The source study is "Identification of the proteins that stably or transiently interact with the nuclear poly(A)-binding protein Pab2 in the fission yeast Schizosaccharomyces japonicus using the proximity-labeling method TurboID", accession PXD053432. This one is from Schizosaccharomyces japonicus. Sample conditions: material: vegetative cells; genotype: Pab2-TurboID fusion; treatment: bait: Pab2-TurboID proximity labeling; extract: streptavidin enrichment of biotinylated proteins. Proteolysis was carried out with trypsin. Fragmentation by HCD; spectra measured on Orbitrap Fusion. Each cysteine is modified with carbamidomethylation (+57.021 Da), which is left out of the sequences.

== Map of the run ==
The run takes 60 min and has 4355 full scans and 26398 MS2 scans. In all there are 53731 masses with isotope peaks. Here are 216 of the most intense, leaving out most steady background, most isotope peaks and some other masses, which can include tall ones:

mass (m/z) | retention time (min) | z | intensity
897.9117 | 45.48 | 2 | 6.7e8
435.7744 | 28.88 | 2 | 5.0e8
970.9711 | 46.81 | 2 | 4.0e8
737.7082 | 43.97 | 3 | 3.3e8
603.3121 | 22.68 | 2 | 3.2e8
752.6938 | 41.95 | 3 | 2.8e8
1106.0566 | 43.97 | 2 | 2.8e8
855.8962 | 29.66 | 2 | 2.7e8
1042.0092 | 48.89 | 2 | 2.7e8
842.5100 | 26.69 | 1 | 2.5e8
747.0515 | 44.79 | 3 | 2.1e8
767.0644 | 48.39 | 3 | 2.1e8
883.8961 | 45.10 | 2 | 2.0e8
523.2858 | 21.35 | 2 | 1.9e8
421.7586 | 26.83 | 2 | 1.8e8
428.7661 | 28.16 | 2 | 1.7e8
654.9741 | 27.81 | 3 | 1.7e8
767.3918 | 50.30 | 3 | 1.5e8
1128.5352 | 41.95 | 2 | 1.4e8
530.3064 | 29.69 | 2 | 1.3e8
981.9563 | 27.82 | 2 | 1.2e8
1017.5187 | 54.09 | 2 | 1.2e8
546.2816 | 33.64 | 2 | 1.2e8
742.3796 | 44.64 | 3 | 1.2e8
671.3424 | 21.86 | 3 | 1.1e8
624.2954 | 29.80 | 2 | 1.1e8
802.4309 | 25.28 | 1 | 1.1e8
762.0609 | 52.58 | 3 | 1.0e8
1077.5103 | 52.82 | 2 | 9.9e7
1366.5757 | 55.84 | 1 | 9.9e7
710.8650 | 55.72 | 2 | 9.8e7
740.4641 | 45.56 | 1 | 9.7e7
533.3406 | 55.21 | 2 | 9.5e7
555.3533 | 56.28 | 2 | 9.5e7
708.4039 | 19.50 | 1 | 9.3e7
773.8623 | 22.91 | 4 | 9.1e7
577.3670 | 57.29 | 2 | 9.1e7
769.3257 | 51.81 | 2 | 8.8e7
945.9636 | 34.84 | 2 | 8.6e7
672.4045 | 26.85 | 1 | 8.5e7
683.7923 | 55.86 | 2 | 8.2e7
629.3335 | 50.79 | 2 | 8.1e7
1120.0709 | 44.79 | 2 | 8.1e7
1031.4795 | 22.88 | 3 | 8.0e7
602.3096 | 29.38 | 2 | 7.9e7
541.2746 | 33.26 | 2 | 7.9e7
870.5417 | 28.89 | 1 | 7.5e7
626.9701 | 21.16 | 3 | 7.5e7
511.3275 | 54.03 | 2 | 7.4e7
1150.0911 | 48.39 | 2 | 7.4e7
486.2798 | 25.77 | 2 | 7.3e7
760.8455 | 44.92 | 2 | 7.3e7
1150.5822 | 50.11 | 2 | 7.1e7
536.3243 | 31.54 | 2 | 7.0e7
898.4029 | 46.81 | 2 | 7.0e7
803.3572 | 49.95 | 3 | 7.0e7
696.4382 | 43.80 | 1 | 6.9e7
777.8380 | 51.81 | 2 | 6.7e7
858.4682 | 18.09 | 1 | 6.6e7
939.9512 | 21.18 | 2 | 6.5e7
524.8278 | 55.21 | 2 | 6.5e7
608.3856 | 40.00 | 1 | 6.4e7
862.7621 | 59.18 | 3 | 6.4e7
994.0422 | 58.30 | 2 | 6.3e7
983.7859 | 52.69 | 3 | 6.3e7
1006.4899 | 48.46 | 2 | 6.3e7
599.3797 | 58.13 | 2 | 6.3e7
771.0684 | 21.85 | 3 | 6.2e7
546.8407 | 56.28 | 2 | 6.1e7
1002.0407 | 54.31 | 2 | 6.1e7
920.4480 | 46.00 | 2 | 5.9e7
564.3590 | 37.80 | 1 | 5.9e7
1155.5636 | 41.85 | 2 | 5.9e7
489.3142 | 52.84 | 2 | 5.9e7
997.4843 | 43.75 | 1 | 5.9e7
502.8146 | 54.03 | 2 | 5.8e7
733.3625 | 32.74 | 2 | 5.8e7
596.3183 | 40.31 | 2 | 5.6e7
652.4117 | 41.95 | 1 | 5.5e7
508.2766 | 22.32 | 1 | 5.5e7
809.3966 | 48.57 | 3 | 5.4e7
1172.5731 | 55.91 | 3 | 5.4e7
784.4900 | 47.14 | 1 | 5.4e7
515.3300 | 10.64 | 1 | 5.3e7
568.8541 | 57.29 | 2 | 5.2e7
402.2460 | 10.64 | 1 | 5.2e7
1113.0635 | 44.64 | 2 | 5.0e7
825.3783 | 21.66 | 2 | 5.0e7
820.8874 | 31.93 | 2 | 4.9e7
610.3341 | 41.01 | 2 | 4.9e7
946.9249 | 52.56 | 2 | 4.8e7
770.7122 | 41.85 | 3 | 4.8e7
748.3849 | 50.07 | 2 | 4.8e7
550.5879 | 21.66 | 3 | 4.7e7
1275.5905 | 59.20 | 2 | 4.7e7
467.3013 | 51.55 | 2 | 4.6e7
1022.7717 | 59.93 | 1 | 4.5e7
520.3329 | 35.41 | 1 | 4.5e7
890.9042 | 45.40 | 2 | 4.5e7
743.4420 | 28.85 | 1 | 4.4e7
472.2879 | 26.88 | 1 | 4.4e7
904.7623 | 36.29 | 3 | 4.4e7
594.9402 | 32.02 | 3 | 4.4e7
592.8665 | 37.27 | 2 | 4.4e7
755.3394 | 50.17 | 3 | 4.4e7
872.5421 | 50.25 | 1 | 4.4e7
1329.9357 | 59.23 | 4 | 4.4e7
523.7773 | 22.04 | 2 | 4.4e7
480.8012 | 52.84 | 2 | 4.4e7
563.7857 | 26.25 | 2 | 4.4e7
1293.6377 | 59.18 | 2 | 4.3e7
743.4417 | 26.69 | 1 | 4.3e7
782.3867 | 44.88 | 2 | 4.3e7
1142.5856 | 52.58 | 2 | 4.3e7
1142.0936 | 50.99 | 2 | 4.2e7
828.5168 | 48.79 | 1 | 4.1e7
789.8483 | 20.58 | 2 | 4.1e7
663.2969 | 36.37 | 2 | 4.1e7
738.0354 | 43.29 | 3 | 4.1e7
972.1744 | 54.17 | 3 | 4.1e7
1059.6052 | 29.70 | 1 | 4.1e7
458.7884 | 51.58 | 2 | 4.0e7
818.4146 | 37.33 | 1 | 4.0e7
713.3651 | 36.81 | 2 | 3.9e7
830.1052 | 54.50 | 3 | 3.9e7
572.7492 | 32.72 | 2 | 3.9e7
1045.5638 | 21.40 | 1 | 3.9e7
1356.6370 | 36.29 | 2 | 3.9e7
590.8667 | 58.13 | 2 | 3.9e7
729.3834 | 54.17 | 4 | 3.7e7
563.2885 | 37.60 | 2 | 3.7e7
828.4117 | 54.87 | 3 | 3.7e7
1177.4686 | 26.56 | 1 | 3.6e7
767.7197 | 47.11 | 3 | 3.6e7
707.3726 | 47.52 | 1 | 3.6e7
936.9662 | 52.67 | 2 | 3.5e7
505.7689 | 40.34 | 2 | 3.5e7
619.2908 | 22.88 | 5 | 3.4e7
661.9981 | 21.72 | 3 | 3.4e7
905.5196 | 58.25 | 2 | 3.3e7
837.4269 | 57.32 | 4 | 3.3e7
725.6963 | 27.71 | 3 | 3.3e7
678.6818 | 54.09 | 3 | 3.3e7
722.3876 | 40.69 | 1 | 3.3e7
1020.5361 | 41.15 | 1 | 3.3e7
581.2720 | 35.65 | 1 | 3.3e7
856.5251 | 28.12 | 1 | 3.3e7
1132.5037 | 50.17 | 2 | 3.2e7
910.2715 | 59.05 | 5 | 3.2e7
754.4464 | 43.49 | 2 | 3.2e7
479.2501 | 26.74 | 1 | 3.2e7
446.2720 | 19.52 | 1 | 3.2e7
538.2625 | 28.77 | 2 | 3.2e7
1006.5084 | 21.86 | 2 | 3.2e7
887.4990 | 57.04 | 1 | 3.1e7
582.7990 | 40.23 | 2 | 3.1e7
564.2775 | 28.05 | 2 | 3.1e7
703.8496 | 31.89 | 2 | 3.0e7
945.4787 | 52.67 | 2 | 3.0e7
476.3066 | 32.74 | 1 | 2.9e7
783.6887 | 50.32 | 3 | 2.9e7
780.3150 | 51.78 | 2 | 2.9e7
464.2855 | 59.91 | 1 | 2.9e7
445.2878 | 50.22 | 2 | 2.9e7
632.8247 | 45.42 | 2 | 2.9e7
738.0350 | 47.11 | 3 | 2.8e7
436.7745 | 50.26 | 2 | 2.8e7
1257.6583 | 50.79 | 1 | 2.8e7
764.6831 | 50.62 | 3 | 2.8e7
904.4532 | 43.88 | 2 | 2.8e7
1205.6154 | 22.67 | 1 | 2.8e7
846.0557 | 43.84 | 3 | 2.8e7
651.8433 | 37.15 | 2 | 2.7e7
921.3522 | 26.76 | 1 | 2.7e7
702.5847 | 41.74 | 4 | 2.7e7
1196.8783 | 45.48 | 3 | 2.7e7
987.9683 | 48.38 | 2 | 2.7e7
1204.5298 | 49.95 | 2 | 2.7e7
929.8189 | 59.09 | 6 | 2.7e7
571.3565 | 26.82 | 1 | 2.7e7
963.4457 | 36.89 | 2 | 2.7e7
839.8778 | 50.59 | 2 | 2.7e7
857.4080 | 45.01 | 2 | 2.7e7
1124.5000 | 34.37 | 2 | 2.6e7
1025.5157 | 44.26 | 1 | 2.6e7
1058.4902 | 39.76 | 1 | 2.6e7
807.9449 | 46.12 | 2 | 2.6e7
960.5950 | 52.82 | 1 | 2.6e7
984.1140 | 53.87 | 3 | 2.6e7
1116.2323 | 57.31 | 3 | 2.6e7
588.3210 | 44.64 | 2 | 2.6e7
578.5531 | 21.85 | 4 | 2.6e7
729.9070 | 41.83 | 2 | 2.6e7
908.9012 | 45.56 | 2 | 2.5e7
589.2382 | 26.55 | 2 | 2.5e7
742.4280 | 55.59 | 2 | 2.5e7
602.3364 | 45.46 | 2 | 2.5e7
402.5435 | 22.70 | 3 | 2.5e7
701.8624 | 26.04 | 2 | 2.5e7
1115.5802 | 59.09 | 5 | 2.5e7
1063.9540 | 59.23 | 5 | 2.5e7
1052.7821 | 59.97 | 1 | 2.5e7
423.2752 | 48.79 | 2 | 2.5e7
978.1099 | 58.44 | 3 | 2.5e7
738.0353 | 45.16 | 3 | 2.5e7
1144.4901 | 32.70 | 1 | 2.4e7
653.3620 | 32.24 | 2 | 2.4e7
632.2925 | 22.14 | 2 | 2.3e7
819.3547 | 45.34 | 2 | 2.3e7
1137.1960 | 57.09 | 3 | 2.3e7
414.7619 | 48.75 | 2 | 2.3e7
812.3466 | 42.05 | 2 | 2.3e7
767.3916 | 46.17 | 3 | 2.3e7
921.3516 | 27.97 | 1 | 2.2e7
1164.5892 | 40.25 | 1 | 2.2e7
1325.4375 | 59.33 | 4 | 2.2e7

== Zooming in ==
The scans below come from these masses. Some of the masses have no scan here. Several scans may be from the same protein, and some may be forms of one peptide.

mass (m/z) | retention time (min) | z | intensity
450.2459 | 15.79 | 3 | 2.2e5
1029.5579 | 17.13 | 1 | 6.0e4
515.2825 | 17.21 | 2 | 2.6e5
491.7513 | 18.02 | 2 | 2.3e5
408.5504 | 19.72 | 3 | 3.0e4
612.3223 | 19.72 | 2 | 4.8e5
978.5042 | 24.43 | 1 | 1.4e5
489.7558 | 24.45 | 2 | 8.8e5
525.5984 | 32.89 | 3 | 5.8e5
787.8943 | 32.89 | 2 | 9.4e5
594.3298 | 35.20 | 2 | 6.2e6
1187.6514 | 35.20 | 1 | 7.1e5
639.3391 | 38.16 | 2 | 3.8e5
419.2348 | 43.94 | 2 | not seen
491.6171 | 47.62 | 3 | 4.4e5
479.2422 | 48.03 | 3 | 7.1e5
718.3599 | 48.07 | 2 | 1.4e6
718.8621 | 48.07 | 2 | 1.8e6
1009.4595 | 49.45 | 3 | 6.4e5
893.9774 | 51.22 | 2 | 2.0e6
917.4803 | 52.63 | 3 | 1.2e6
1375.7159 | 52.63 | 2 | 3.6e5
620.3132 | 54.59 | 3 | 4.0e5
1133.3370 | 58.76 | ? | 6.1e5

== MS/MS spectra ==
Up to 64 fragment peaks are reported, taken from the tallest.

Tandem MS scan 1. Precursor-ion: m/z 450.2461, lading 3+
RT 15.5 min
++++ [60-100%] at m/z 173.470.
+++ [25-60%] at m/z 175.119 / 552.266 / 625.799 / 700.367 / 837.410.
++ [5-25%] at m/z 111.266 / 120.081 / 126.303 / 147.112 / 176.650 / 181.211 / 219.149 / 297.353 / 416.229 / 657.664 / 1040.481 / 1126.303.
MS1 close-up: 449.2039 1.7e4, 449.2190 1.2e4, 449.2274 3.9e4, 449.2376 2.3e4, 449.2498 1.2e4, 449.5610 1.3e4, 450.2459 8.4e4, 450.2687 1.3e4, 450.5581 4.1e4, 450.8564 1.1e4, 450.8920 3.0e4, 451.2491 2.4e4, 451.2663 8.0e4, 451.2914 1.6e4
Candidates, best first: unassigned

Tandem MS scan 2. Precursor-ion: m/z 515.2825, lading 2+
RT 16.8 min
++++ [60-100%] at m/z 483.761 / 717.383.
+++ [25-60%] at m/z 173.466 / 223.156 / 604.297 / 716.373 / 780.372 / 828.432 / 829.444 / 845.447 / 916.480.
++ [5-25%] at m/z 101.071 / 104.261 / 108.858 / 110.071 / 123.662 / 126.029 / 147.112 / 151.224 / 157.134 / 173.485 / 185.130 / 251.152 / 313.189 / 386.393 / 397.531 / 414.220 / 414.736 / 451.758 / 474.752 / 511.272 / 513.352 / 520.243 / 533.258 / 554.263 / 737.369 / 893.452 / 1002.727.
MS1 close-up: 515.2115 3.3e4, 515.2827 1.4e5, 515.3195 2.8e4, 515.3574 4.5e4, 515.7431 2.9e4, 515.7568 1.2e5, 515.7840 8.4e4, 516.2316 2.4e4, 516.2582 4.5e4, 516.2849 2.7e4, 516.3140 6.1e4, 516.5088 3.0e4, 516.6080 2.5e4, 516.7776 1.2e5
Candidates, best first:
- IAQLAEQEK (99%)
Protein: Ubiquitinated histone-like protein Uhp1 (obr1, B6K0X9)
Ions assigned: 101.07 = imm(Q) | 147.11 = y1+ | 157.13 = a2+ | 185.13 = b2+ | 313.19 = b3+ | 414.22 = y7-H2O++ | 533.26 = y4+ | 604.30 = y5+ | 717.38 = y6+ | 845.45 = y7+ | 916.48 = y8+

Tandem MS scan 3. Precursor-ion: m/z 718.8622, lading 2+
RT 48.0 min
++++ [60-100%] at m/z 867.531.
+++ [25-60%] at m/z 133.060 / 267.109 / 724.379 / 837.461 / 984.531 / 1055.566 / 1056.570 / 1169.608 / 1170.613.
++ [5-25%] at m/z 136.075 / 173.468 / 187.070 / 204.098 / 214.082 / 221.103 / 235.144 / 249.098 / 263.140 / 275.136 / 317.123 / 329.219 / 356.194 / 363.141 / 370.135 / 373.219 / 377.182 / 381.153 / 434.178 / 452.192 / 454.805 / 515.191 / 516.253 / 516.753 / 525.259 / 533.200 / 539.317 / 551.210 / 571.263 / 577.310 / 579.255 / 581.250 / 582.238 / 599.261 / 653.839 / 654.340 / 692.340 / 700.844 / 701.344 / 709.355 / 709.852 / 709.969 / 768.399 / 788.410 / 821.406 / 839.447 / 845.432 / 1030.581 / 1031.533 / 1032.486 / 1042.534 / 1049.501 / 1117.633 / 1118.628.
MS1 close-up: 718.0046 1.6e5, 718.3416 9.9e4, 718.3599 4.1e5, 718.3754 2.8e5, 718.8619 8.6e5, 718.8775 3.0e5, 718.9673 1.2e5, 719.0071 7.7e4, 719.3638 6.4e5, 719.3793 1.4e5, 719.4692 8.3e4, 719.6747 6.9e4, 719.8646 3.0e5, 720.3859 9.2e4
Candidates, best first:
- EHNAFIFGFPTR picked at isotope +1 (99%)
Protein: Ubiquitinated histone-like protein Uhp1 (obr1, B6K0X9)
Ions assigned: 249.10 = b2-H2O+ | 267.11 = b2+ | 356.19 = y3-NH3+ | 363.14 = b3-H2O+ | 373.22 = y3+ | 381.15 = b3+ | 434.18 = b4-H2O+ | 452.19 = b4+ | 571.26 = a5+ | 577.31 = y5+ | 581.25 = b5-H2O+ | 582.24 = b5-NH3+ | 599.26 = b5+ | 653.84 = y11++ | 654.34 = y11++ isotope | 709.36 = parent-H2O++ | 709.85 = parent-NH3++ | 724.38 = y6+ | 837.46 = y7+ | 984.53 = y8+ | 1055.57 = y9+ | 1056.57 = y9+ isotope | 1169.61 = y10+ | 1170.61 = y10+ isotope

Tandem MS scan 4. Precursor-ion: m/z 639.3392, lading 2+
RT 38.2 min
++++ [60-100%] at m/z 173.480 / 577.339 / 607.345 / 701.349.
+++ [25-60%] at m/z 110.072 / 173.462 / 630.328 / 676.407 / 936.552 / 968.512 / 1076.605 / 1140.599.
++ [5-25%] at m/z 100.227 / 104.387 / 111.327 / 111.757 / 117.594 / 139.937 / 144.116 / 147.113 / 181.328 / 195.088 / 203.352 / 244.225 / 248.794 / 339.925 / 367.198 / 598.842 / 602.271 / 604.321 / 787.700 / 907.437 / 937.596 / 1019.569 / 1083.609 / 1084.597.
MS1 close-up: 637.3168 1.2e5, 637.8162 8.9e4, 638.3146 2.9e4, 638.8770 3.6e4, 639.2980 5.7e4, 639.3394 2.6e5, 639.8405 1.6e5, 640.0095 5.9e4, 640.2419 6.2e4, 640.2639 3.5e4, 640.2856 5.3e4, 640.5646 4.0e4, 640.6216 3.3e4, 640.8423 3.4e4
Candidates, best first:
- HGM(+15.99)IFVPLGYK (99%)
Protein: Ubiquitinated histone-like protein Uhp1 (obr1, B6K0X9)
Ions assigned: 110.07 = imm(H) | 147.11 = y1+ | 195.09 = b2+ | 367.20 = y3+ | 577.34 = y5+ | 602.27 = b5+ | 607.35 = parent-CH4SO++ | 630.33 = parent-H2O++ | 676.41 = y6+ | 701.35 = b6+ | 936.55 = y8+ | 968.51 = b9+ | 1083.61 = y9+ | 1140.60 = y10+

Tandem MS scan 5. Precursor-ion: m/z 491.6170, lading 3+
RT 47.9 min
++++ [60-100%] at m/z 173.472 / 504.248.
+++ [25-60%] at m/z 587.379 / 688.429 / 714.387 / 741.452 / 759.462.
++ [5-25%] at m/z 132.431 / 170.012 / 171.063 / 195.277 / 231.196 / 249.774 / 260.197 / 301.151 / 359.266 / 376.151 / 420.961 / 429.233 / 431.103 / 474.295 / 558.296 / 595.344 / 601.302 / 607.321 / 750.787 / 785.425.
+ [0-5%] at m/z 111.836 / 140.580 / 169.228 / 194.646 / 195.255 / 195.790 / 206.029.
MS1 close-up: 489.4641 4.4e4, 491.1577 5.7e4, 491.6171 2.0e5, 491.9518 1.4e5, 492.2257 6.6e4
Candidates, best first:
- KPDYPLATLDVLK (99%)
Protein: Ubiquitinated histone-like protein Uhp1 (obr1, B6K0X9)
Ions assigned: 260.20 = y2+ | 301.15 = b5++ | 359.27 = y3+ | 376.15 = internal PDY | 429.23 = internal TLDV | 474.30 = y4+ | 504.25 = b4+ | 587.38 = y5+ | 601.30 = b5+ | 607.32 = b11++ | 688.43 = y6+ | 714.39 = b6+ | 741.45 = y7-H2O+ | 759.46 = y7+ | 785.43 = b7+

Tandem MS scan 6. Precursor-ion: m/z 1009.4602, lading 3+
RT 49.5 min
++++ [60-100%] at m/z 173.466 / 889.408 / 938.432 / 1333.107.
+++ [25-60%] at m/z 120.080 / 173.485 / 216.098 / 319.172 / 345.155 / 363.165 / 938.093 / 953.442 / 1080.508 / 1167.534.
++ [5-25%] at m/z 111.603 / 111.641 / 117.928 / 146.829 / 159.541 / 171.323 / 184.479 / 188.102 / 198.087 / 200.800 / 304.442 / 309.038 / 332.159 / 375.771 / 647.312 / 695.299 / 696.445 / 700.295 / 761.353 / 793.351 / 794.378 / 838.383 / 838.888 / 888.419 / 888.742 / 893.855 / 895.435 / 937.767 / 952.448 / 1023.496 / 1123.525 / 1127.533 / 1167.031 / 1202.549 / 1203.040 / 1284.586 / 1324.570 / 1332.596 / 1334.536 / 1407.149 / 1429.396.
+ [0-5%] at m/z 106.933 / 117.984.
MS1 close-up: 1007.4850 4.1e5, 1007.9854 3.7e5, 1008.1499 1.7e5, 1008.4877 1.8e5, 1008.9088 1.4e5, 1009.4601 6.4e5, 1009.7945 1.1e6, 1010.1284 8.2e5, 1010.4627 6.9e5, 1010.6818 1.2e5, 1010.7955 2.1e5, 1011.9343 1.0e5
Candidates, best first:
- NTFPYASNLDEVHGGSAWGAGTFAAADGSR (90%)
Protein: Ubiquitinated histone-like protein Uhp1 (obr1, B6K0X9)
Ions assigned: 120.08 = imm(F) | 188.10 = a2+ | 198.09 = b2-H2O+ | 216.10 = b2+ | 319.17 = y3+ | 332.16 = internal PYA | 345.16 = b3-H2O+ | 363.17 = b3+ | 647.31 = y7+ | 793.35 = b15-NH3++ | 794.38 = y8+ | 838.38 = y18++ | 838.89 = y18++ isotope | 888.74 = y27+++ | 895.44 = y9+ | 937.77 = y28+++ | 952.45 = y10+ | 1080.51 = y12+ | 1167.03 = y24++ | 1202.55 = y25++ | 1203.04 = y25++ isotope | 1332.60 = y27++

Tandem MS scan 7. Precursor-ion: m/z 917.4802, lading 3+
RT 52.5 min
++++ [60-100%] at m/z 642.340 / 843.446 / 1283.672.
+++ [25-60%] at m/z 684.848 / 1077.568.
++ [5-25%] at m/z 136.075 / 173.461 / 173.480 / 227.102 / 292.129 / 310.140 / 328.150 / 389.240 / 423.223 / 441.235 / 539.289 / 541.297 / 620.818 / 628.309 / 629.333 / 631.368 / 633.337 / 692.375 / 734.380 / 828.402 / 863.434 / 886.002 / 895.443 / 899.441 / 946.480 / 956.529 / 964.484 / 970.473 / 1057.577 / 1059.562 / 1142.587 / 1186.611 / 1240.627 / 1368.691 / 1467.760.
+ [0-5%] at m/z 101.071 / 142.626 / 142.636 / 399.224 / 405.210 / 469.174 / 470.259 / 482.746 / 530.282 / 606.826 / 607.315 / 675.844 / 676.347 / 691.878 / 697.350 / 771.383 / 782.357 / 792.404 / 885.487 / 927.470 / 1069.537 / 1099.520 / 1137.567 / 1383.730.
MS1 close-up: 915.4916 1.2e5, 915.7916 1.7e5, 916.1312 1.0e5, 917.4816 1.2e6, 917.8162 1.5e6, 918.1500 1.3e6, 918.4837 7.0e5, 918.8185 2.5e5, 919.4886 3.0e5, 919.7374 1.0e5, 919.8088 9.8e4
Candidates, best first:
- LGVEAAGGHATIYQVPETLPDEILEK (99%)
Protein: Ubiquitinated histone-like protein Uhp1 (obr1, B6K0X9)
Ions assigned: 101.07 = imm(Q) | 136.08 = imm(Y) | 227.10 = internal PE | 292.13 = internal YQ | 310.14 = internal PET-H2O | 328.15 = internal PET | 389.24 = y3+ | 399.22 = b4+ | 405.21 = internal IYQ | 441.24 = internal PETL | 470.26 = b5+ | 482.75 = b11++ | 530.28 = b12-H2O++ | 539.29 = b12++ | 541.30 = b6+ | 620.82 = b13++ | 631.37 = y5+ | 633.34 = y11-H2O++ | 642.34 = y11++ | 675.84 = b14-H2O++ | 676.35 = b14-H2O++ isotope | 684.85 = b14++ | 691.88 = y12++ | 692.38 = y12++ isotope | 734.38 = b15++ | 792.40 = b9+ | 843.45 = y7+ | 863.43 = b10+ | 946.48 = b11-H2O+ | 956.53 = y8+ | 964.48 = b11+ | 1057.58 = y9+ | 1059.56 = b12-H2O+ | 1077.57 = b12+ | 1186.61 = y10+ | 1240.63 = b13+ | 1283.67 = y11+ | 1368.69 = b14+ | 1467.76 = b15+

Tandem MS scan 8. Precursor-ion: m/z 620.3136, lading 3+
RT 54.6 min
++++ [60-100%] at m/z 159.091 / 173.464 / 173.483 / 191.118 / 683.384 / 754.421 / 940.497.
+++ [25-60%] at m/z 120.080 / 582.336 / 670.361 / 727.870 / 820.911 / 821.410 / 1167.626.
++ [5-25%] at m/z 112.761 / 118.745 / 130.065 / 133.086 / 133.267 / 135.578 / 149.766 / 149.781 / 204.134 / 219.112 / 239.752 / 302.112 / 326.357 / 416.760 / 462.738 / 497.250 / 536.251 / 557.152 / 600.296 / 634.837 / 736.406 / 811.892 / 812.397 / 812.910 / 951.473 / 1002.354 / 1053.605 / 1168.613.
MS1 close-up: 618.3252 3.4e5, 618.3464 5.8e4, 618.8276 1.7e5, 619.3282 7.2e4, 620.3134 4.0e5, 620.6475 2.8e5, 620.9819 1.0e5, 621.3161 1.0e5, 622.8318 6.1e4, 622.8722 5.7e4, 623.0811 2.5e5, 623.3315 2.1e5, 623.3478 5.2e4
Candidates, best first:
- AFWDATGGLWATGALHGK (99%)
Protein: Ubiquitinated histone-like protein Uhp1 (obr1, B6K0X9)
Ions assigned: 120.08 = imm(F) | 159.09 = imm(W) | 191.12 = a2+ | 204.13 = y2+ | 219.11 = b2+ | 302.11 = internal WD | 582.34 = y6+ | 634.84 = y13++ | 670.36 = y14++ | 683.38 = y7+ | 727.87 = y15++ | 736.41 = y8-H2O+ | 754.42 = y8+ | 812.40 = y16-NH3++ | 820.91 = y16++ | 821.41 = y16++ isotope | 940.50 = y9+ | 1167.63 = y12+

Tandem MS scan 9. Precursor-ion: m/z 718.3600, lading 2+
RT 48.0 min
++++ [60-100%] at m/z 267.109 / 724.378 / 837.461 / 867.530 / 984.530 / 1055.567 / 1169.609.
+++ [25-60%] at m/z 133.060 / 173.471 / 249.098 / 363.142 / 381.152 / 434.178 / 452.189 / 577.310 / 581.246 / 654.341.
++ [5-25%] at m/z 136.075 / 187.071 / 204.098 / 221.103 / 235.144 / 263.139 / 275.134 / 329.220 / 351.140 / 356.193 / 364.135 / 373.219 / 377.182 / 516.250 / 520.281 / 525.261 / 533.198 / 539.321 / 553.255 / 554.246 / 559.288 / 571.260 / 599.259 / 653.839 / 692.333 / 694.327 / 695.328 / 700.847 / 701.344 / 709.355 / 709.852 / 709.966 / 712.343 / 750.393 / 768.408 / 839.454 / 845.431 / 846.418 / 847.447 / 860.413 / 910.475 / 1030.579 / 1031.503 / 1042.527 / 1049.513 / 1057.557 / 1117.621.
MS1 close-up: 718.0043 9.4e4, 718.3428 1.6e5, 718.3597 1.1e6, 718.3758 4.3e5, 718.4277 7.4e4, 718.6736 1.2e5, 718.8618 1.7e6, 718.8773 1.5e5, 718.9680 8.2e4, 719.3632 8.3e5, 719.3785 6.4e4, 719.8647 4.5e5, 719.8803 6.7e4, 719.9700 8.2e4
Candidates, best first:
- EHNAFIFGFPTR (99%)
Protein: Ubiquitinated histone-like protein Uhp1 (obr1, B6K0X9)
Ions assigned: 249.10 = b2-H2O+ | 267.11 = b2+ | 356.19 = y3-NH3+ | 363.14 = b3-H2O+ | 373.22 = y3+ | 381.15 = b3+ | 434.18 = b4-H2O+ | 452.19 = b4+ | 571.26 = a5+ | 577.31 = y5+ | 581.25 = b5-H2O+ | 599.26 = b5+ | 653.84 = y11++ | 654.34 = y11++ isotope | 694.33 = b6-H2O+ | 709.36 = parent-H2O++ | 709.85 = parent-NH3++ | 712.34 = b6+ | 724.38 = y6+ | 837.46 = y7+ | 984.53 = y8+ | 1055.57 = y9+ | 1169.61 = y10+

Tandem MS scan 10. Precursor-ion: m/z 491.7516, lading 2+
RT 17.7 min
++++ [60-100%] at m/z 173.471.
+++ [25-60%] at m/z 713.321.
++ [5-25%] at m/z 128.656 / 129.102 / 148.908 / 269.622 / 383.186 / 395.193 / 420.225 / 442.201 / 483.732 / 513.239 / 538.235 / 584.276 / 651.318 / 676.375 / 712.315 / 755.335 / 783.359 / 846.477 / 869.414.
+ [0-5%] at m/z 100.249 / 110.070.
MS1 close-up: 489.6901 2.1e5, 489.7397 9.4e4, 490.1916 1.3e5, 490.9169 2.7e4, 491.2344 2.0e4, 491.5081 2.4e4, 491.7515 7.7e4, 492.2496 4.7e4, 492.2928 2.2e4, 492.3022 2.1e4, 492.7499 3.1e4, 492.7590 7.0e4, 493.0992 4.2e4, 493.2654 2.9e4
Candidates, best first:
- LGVEAAGGHAT (99%)
Protein: Ubiquitinated histone-like protein Uhp1 (obr1, B6K0X9)
Ions assigned: 110.07 = imm(H) | 442.20 = y5+ | 513.24 = y6+ | 584.28 = y7+ | 713.32 = y8+ | 869.41 = y10+

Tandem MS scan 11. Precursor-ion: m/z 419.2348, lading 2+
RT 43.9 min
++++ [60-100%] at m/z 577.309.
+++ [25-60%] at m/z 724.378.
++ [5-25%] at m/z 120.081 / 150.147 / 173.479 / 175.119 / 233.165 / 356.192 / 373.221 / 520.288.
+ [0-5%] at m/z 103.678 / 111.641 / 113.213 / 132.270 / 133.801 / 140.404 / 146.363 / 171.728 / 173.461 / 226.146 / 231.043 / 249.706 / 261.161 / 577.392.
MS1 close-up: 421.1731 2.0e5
Against scan 9, the neutral mass is about 598.25 Da lighter. Recurring here: scan 9's y3+, y5+ and y6+.
Candidates, best first:
- IFGFPTR (99%)
Protein: Ubiquitinated histone-like protein Uhp1 (obr1, B6K0X9)
Ions assigned: 120.08 = imm(F) | 175.12 = y1+ | 233.17 = a2+ | 261.16 = b2+ | 356.19 = y3-NH3+ | 373.22 = y3+ | 520.29 = y4+ | 577.31 = y5+ | 724.38 = y6+

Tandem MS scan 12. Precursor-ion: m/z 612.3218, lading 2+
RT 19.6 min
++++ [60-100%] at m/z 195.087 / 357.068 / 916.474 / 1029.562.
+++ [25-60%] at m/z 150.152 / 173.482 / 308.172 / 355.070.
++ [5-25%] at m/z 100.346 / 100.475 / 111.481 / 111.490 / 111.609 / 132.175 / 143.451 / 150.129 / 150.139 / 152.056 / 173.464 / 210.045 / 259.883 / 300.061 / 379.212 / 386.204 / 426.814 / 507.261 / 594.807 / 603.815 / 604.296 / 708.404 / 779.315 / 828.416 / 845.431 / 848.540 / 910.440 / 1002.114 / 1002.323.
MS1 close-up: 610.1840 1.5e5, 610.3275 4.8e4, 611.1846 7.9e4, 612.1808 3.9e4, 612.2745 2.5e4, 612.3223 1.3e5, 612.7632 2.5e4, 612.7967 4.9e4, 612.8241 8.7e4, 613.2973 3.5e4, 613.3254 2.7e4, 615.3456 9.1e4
Relative to scan 2, the neutral mass is about 194.08 Da heavier. Shared peaks include scan 2's y5+, y7+ and y8+. Shifted by that mass: scan 2's b2+ to 379.21 (b4+ here), b3+ to 507.26 (b5+ here).
Candidates, best first:
- GHIAQLAEQEK (99%)
Protein: Ubiquitinated histone-like protein Uhp1 (obr1, B6K0X9)
Ions assigned: 195.09 = b2+ | 308.17 = b3+ | 379.21 = b4+ | 386.20 = y3-H2O+ | 507.26 = b5+ | 603.82 = parent-NH3++ | 604.30 = y5+ | 828.42 = y7-NH3+ | 845.43 = y7+ | 916.47 = y8+ | 1029.56 = y9+

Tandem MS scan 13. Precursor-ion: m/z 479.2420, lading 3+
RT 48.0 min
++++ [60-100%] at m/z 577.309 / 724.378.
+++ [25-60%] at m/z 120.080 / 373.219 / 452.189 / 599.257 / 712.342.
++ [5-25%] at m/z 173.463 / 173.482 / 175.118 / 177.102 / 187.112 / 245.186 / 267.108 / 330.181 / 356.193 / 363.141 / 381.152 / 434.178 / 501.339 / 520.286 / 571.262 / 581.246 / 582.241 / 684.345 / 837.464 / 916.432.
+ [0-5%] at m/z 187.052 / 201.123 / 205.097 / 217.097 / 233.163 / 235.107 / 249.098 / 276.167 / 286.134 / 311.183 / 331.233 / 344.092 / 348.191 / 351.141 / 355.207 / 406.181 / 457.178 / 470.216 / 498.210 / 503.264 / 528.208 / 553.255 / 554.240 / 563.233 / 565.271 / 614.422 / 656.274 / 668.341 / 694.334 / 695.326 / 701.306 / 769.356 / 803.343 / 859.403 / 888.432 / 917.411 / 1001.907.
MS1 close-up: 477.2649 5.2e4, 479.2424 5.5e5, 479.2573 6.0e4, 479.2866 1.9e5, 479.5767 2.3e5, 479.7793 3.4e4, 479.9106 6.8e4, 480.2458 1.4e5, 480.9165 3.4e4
The same neutral mass as scan 9, in a different charge state and at about the same time. Shared peaks include scan 9's b3+, b4+, b5+, b6+, y3+, y5+, y6+ and y7+.
Candidates, best first:
- EHNAFIFGFPTR (99%)
Protein: Ubiquitinated histone-like protein Uhp1 (obr1, B6K0X9)
Ions assigned: 120.08 = imm(F) | 175.12 = y1+ | 177.10 = internal FG-CO | 187.11 = y3++ | 205.10 = internal FG | 249.10 = b2-H2O+ | 267.11 = b2+ | 276.17 = y2+ | 355.21 = y3-H2O+ | 356.19 = y3-NH3+ | 363.14 = b3-H2O+ | 373.22 = y3+ | 381.15 = b3+ | 434.18 = b4-H2O+ | 452.19 = b4+ | 470.22 = internal HNAF | 503.26 = y4-NH3+ | 520.29 = y4+ | 571.26 = a5+ | 577.31 = y5+ | 581.25 = b5-H2O+ | 599.26 = b5+ | 684.35 = a6+ | 694.33 = b6-H2O+ | 712.34 = b6+ | 724.38 = y6+ | 837.46 = y7+ | 859.40 = b7+ | 888.43 = a8+ | 916.43 = b8+

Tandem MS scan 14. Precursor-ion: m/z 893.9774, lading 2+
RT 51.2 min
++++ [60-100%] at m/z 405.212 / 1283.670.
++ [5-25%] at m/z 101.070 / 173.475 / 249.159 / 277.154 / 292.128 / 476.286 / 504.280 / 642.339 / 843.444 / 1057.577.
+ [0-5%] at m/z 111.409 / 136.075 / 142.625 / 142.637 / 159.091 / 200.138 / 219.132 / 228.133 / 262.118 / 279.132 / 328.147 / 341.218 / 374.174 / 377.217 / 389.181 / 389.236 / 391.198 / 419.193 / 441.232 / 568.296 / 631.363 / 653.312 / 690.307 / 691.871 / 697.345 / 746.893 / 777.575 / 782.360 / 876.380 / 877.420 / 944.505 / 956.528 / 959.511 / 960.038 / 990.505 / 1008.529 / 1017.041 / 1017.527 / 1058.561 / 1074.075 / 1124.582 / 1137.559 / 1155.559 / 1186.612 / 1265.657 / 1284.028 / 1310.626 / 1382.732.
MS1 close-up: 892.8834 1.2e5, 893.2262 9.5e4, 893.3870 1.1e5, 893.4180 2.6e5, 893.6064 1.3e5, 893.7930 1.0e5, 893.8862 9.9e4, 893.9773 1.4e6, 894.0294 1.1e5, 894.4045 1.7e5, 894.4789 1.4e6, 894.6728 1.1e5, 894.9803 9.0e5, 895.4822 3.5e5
Compared with scan 7, the neutral mass is about 963.48 Da lighter. Recurring here: scan 7's y5+, y7+, y8+, y9+, y10+, y11+, y11++ and y12++. Shifted by that mass: scan 7's b13+ to 277.15 (b2+ here), b14+ to 405.21 (b3+ here), b15+ to 504.28 (b4+ here).
Candidates, best first:
- IYQVPETLPDEILEK (99%)
Protein: Ubiquitinated histone-like protein Uhp1 (obr1, B6K0X9)
Ions assigned: 101.07 = imm(Q) | 136.08 = imm(Y) | 200.14 = internal QV-CO | 228.13 = internal QV | 249.16 = a2+ | 277.15 = b2+ | 292.13 = internal YQ | 328.15 = internal PET | 377.22 = a3+ | 389.24 = y3+ | 391.20 = internal YQV | 405.21 = b3+ | 441.23 = internal PETL | 476.29 = a4+ | 504.28 = b4+ | 568.30 = internal PDEIL | 631.36 = y5+ | 642.34 = y11++ | 653.31 = internal PETLPD | 691.87 = y12++ | 746.89 = y13-H2O++ | 843.44 = y7+ | 944.51 = b8+ | 956.53 = y8+ | 1057.58 = y9+ | 1186.61 = y10+ | 1265.66 = y11-H2O+ | 1283.67 = y11+ | 1382.73 = y12+

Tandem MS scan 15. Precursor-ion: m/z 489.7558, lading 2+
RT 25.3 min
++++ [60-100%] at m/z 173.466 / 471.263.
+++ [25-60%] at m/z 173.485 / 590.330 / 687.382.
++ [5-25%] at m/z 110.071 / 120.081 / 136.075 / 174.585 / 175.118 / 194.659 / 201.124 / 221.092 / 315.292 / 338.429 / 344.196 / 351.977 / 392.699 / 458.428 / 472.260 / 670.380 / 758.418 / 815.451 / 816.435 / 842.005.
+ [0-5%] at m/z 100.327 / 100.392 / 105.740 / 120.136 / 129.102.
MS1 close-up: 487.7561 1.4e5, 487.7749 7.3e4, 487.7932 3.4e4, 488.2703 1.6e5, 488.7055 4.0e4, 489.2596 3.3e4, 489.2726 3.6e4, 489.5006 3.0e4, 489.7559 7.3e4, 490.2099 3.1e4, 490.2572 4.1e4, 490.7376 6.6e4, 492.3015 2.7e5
Candidates, best first:
- YGAPPAQFK (99%)
Protein: Ubiquitinated histone-like protein Uhp1 (obr1, B6K0X9)
Ions assigned: 120.08 = imm(F) | 129.10 = y1-H2O+ | 136.08 = imm(Y) | 221.09 = b2+ | 344.20 = y6++ | 590.33 = y5+ | 687.38 = y6+ | 758.42 = y7+ | 815.45 = y8+

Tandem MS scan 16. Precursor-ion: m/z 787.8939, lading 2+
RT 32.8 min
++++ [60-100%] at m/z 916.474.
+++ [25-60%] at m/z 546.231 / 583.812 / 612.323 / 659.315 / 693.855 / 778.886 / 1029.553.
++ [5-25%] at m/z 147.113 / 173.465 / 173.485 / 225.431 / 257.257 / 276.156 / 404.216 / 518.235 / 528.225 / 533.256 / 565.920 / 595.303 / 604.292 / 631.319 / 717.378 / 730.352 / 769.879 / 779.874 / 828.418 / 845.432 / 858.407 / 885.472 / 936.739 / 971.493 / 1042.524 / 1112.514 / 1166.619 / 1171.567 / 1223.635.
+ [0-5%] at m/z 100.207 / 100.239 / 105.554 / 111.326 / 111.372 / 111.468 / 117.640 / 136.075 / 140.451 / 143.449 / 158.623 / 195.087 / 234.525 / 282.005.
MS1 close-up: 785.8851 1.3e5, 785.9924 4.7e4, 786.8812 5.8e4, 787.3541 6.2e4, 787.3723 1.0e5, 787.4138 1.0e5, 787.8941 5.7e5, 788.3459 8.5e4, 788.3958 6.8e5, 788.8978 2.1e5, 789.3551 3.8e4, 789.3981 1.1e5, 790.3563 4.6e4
Relative to scan 12, this peptide measures about 351.14 Da heavier. The peaks in common include scan 12's y5+, y7+, y8+ and y9+. Moved by the same mass: scan 12's b2+ to 546.23 (b5+ here), b3+ to 659.32 (b6+ here), b4+ to 730.35 (b7+ here), b5+ to 858.41 (b8+ here).
Candidates, best first:
- STYGHIAQLAEQEK (99%)
Protein: Ubiquitinated histone-like protein Uhp1 (obr1, B6K0X9)
Ions assigned: 136.08 = imm(Y) | 147.11 = y1+ | 195.09 = internal GH | 276.16 = y2+ | 404.22 = y3+ | 518.24 = a5+ | 528.23 = b5-H2O+ | 533.26 = y4+ | 546.23 = b5+ | 583.81 = y10++ | 604.29 = y5+ | 612.32 = y11++ | 631.32 = a6+ | 659.32 = b6+ | 693.86 = y12++ | 717.38 = y6+ | 730.35 = b7+ | 778.89 = parent-H2O++ | 828.42 = y7-NH3+ | 845.43 = y7+ | 858.41 = b8+ | 916.47 = y8+ | 971.49 = b9+ | 1029.55 = y9+ | 1042.52 = b10+ | 1166.62 = y10+ | 1171.57 = b11+ | 1223.64 = y11+

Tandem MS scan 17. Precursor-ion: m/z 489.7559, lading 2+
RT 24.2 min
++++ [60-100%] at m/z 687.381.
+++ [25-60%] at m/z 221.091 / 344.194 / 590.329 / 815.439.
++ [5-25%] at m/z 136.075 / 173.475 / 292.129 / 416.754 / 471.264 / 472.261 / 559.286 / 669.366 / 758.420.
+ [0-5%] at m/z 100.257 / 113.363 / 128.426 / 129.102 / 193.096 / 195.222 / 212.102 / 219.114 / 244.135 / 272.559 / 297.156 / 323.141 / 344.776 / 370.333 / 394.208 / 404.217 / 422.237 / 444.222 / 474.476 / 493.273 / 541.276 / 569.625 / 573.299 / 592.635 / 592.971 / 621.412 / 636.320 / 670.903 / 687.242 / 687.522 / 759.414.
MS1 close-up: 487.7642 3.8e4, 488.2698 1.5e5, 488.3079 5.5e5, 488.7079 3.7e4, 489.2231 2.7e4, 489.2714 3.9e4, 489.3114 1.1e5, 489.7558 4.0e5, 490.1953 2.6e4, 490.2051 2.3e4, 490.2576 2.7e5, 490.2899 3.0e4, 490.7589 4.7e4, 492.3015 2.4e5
Same precursor as scan 15. Shared peaks include scan 15's b2+, y5+, y6+, y6++, y7+ and y8+.
Candidates, best first:
- YGAPPAQFK (99%)
Protein: Ubiquitinated histone-like protein Uhp1 (obr1, B6K0X9)
Ions assigned: 129.10 = y1-H2O+ | 136.08 = imm(Y) | 193.10 = a2+ | 221.09 = b2+ | 292.13 = b3+ | 297.16 = internal PAQ | 344.19 = y6++ | 394.21 = internal PPAQ | 422.24 = y3+ | 444.22 = internal PAQF | 493.27 = y4+ | 541.28 = internal PPAQF | 573.30 = y5-NH3+ | 590.33 = y5+ | 687.38 = y6+ | 758.42 = y7+ | 815.44 = y8+

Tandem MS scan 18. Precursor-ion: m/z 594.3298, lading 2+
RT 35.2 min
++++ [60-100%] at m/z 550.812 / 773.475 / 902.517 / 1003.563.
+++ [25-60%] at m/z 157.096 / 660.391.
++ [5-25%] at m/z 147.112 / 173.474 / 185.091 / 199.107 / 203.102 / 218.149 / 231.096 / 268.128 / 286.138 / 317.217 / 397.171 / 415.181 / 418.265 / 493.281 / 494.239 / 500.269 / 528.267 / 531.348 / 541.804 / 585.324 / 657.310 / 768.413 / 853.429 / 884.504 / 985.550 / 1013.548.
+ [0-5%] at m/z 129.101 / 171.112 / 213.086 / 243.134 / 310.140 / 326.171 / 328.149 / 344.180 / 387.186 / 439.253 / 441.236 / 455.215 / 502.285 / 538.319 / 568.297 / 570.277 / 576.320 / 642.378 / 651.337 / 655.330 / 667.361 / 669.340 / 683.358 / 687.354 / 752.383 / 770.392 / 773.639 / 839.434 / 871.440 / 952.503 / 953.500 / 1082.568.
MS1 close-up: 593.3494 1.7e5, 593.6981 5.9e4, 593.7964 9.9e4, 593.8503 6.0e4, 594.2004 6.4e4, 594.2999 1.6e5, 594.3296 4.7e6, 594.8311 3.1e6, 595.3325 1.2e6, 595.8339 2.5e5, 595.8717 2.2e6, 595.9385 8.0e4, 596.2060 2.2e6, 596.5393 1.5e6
Candidates, best first:
- SPTELELTVAK (99%)
Protein: Ubiquitinated histone-like protein Uhp1 (obr1, B6K0X9)
Ions assigned: 129.10 = y1-H2O+ | 147.11 = y1+ | 157.10 = a2+ | 171.11 = internal VA | 185.09 = b2+ | 199.11 = internal PT | 203.10 = internal TE-CO | 213.09 = internal TE-H2O | 218.15 = y2+ | 231.10 = internal TE | 243.13 = internal EL | 268.13 = b3-H2O+ | 286.14 = b3+ | 310.14 = internal PTE-H2O | 317.22 = y3+ | 326.17 = internal TEL-H2O | 328.15 = internal PTE | 344.18 = internal TEL | 387.19 = a4+ | 397.17 = b4-H2O+ | 415.18 = b4+ | 418.27 = y4+ | 441.24 = internal PTEL | 493.28 = y9-H2O++ | 500.27 = a5+ | 502.29 = y9++ | 528.27 = b5+ | 531.35 = y5+ | 541.80 = y10-H2O++ | 550.81 = y10++ | 570.28 = internal PTELE | 585.32 = parent-H2O++ | 642.38 = y6-H2O+ | 657.31 = b6+ | 660.39 = y6+ | 683.36 = internal PTELEL | 752.38 = b7-H2O+ | 770.39 = b7+ | 773.48 = y7+ | 853.43 = b8-H2O+ | 871.44 = b8+ | 884.50 = y8-H2O+ | 902.52 = y8+ | 952.50 = b9-H2O+ | 953.50 = b9-H2O+ isotope | 985.55 = y9-H2O+ | 1003.56 = y9+

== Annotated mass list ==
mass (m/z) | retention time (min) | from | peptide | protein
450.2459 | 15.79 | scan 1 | unknown | -
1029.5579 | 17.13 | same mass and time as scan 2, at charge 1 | IAQLAEQEK | obr1
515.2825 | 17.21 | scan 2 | IAQLAEQEK | obr1
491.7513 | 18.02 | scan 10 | LGVEAAGGHAT | obr1
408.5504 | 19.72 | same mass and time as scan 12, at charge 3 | GHIAQLAEQEK | obr1
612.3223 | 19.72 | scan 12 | GHIAQLAEQEK | obr1
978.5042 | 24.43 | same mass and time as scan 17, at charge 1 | YGAPPAQFK | obr1
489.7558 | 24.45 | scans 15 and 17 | YGAPPAQFK | obr1
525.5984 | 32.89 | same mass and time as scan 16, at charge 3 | STYGHIAQLAEQEK | obr1
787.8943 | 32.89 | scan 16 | STYGHIAQLAEQEK | obr1
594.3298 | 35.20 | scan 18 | SPTELELTVAK | obr1
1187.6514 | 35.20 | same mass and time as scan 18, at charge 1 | SPTELELTVAK | obr1
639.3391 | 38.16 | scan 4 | HGM(+15.99)IFVPLGYK | obr1
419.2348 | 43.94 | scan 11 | IFGFPTR | obr1
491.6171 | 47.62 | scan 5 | KPDYPLATLDVLK | obr1
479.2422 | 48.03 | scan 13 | EHNAFIFGFPTR | obr1
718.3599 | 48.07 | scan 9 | EHNAFIFGFPTR | obr1
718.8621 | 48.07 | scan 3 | EHNAFIFGFPTR picked at isotope +1 | obr1
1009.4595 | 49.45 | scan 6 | NTFPYASNLDEVHGGSAWGAGTFAAADGSR | obr1
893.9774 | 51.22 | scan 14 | IYQVPETLPDEILEK | obr1
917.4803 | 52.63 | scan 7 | LGVEAAGGHATIYQVPETLPDEILEK | obr1
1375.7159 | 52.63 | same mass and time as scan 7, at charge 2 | LGVEAAGGHATIYQVPETLPDEILEK | obr1
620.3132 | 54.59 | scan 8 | AFWDATGGLWATGALHGK | obr1
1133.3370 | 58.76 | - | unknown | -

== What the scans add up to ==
- Scans 2, 3, 4, 5, 6, 7, 8, 9, 10, 11, 12, 13, 14, 15, 16, 17 and 18: 14 peptides of Ubiquitinated histone-like protein Uhp1 (obr1, B6K0X9). These scans cover residues 69-108, 114-165 and 194-245 of its 258 residues.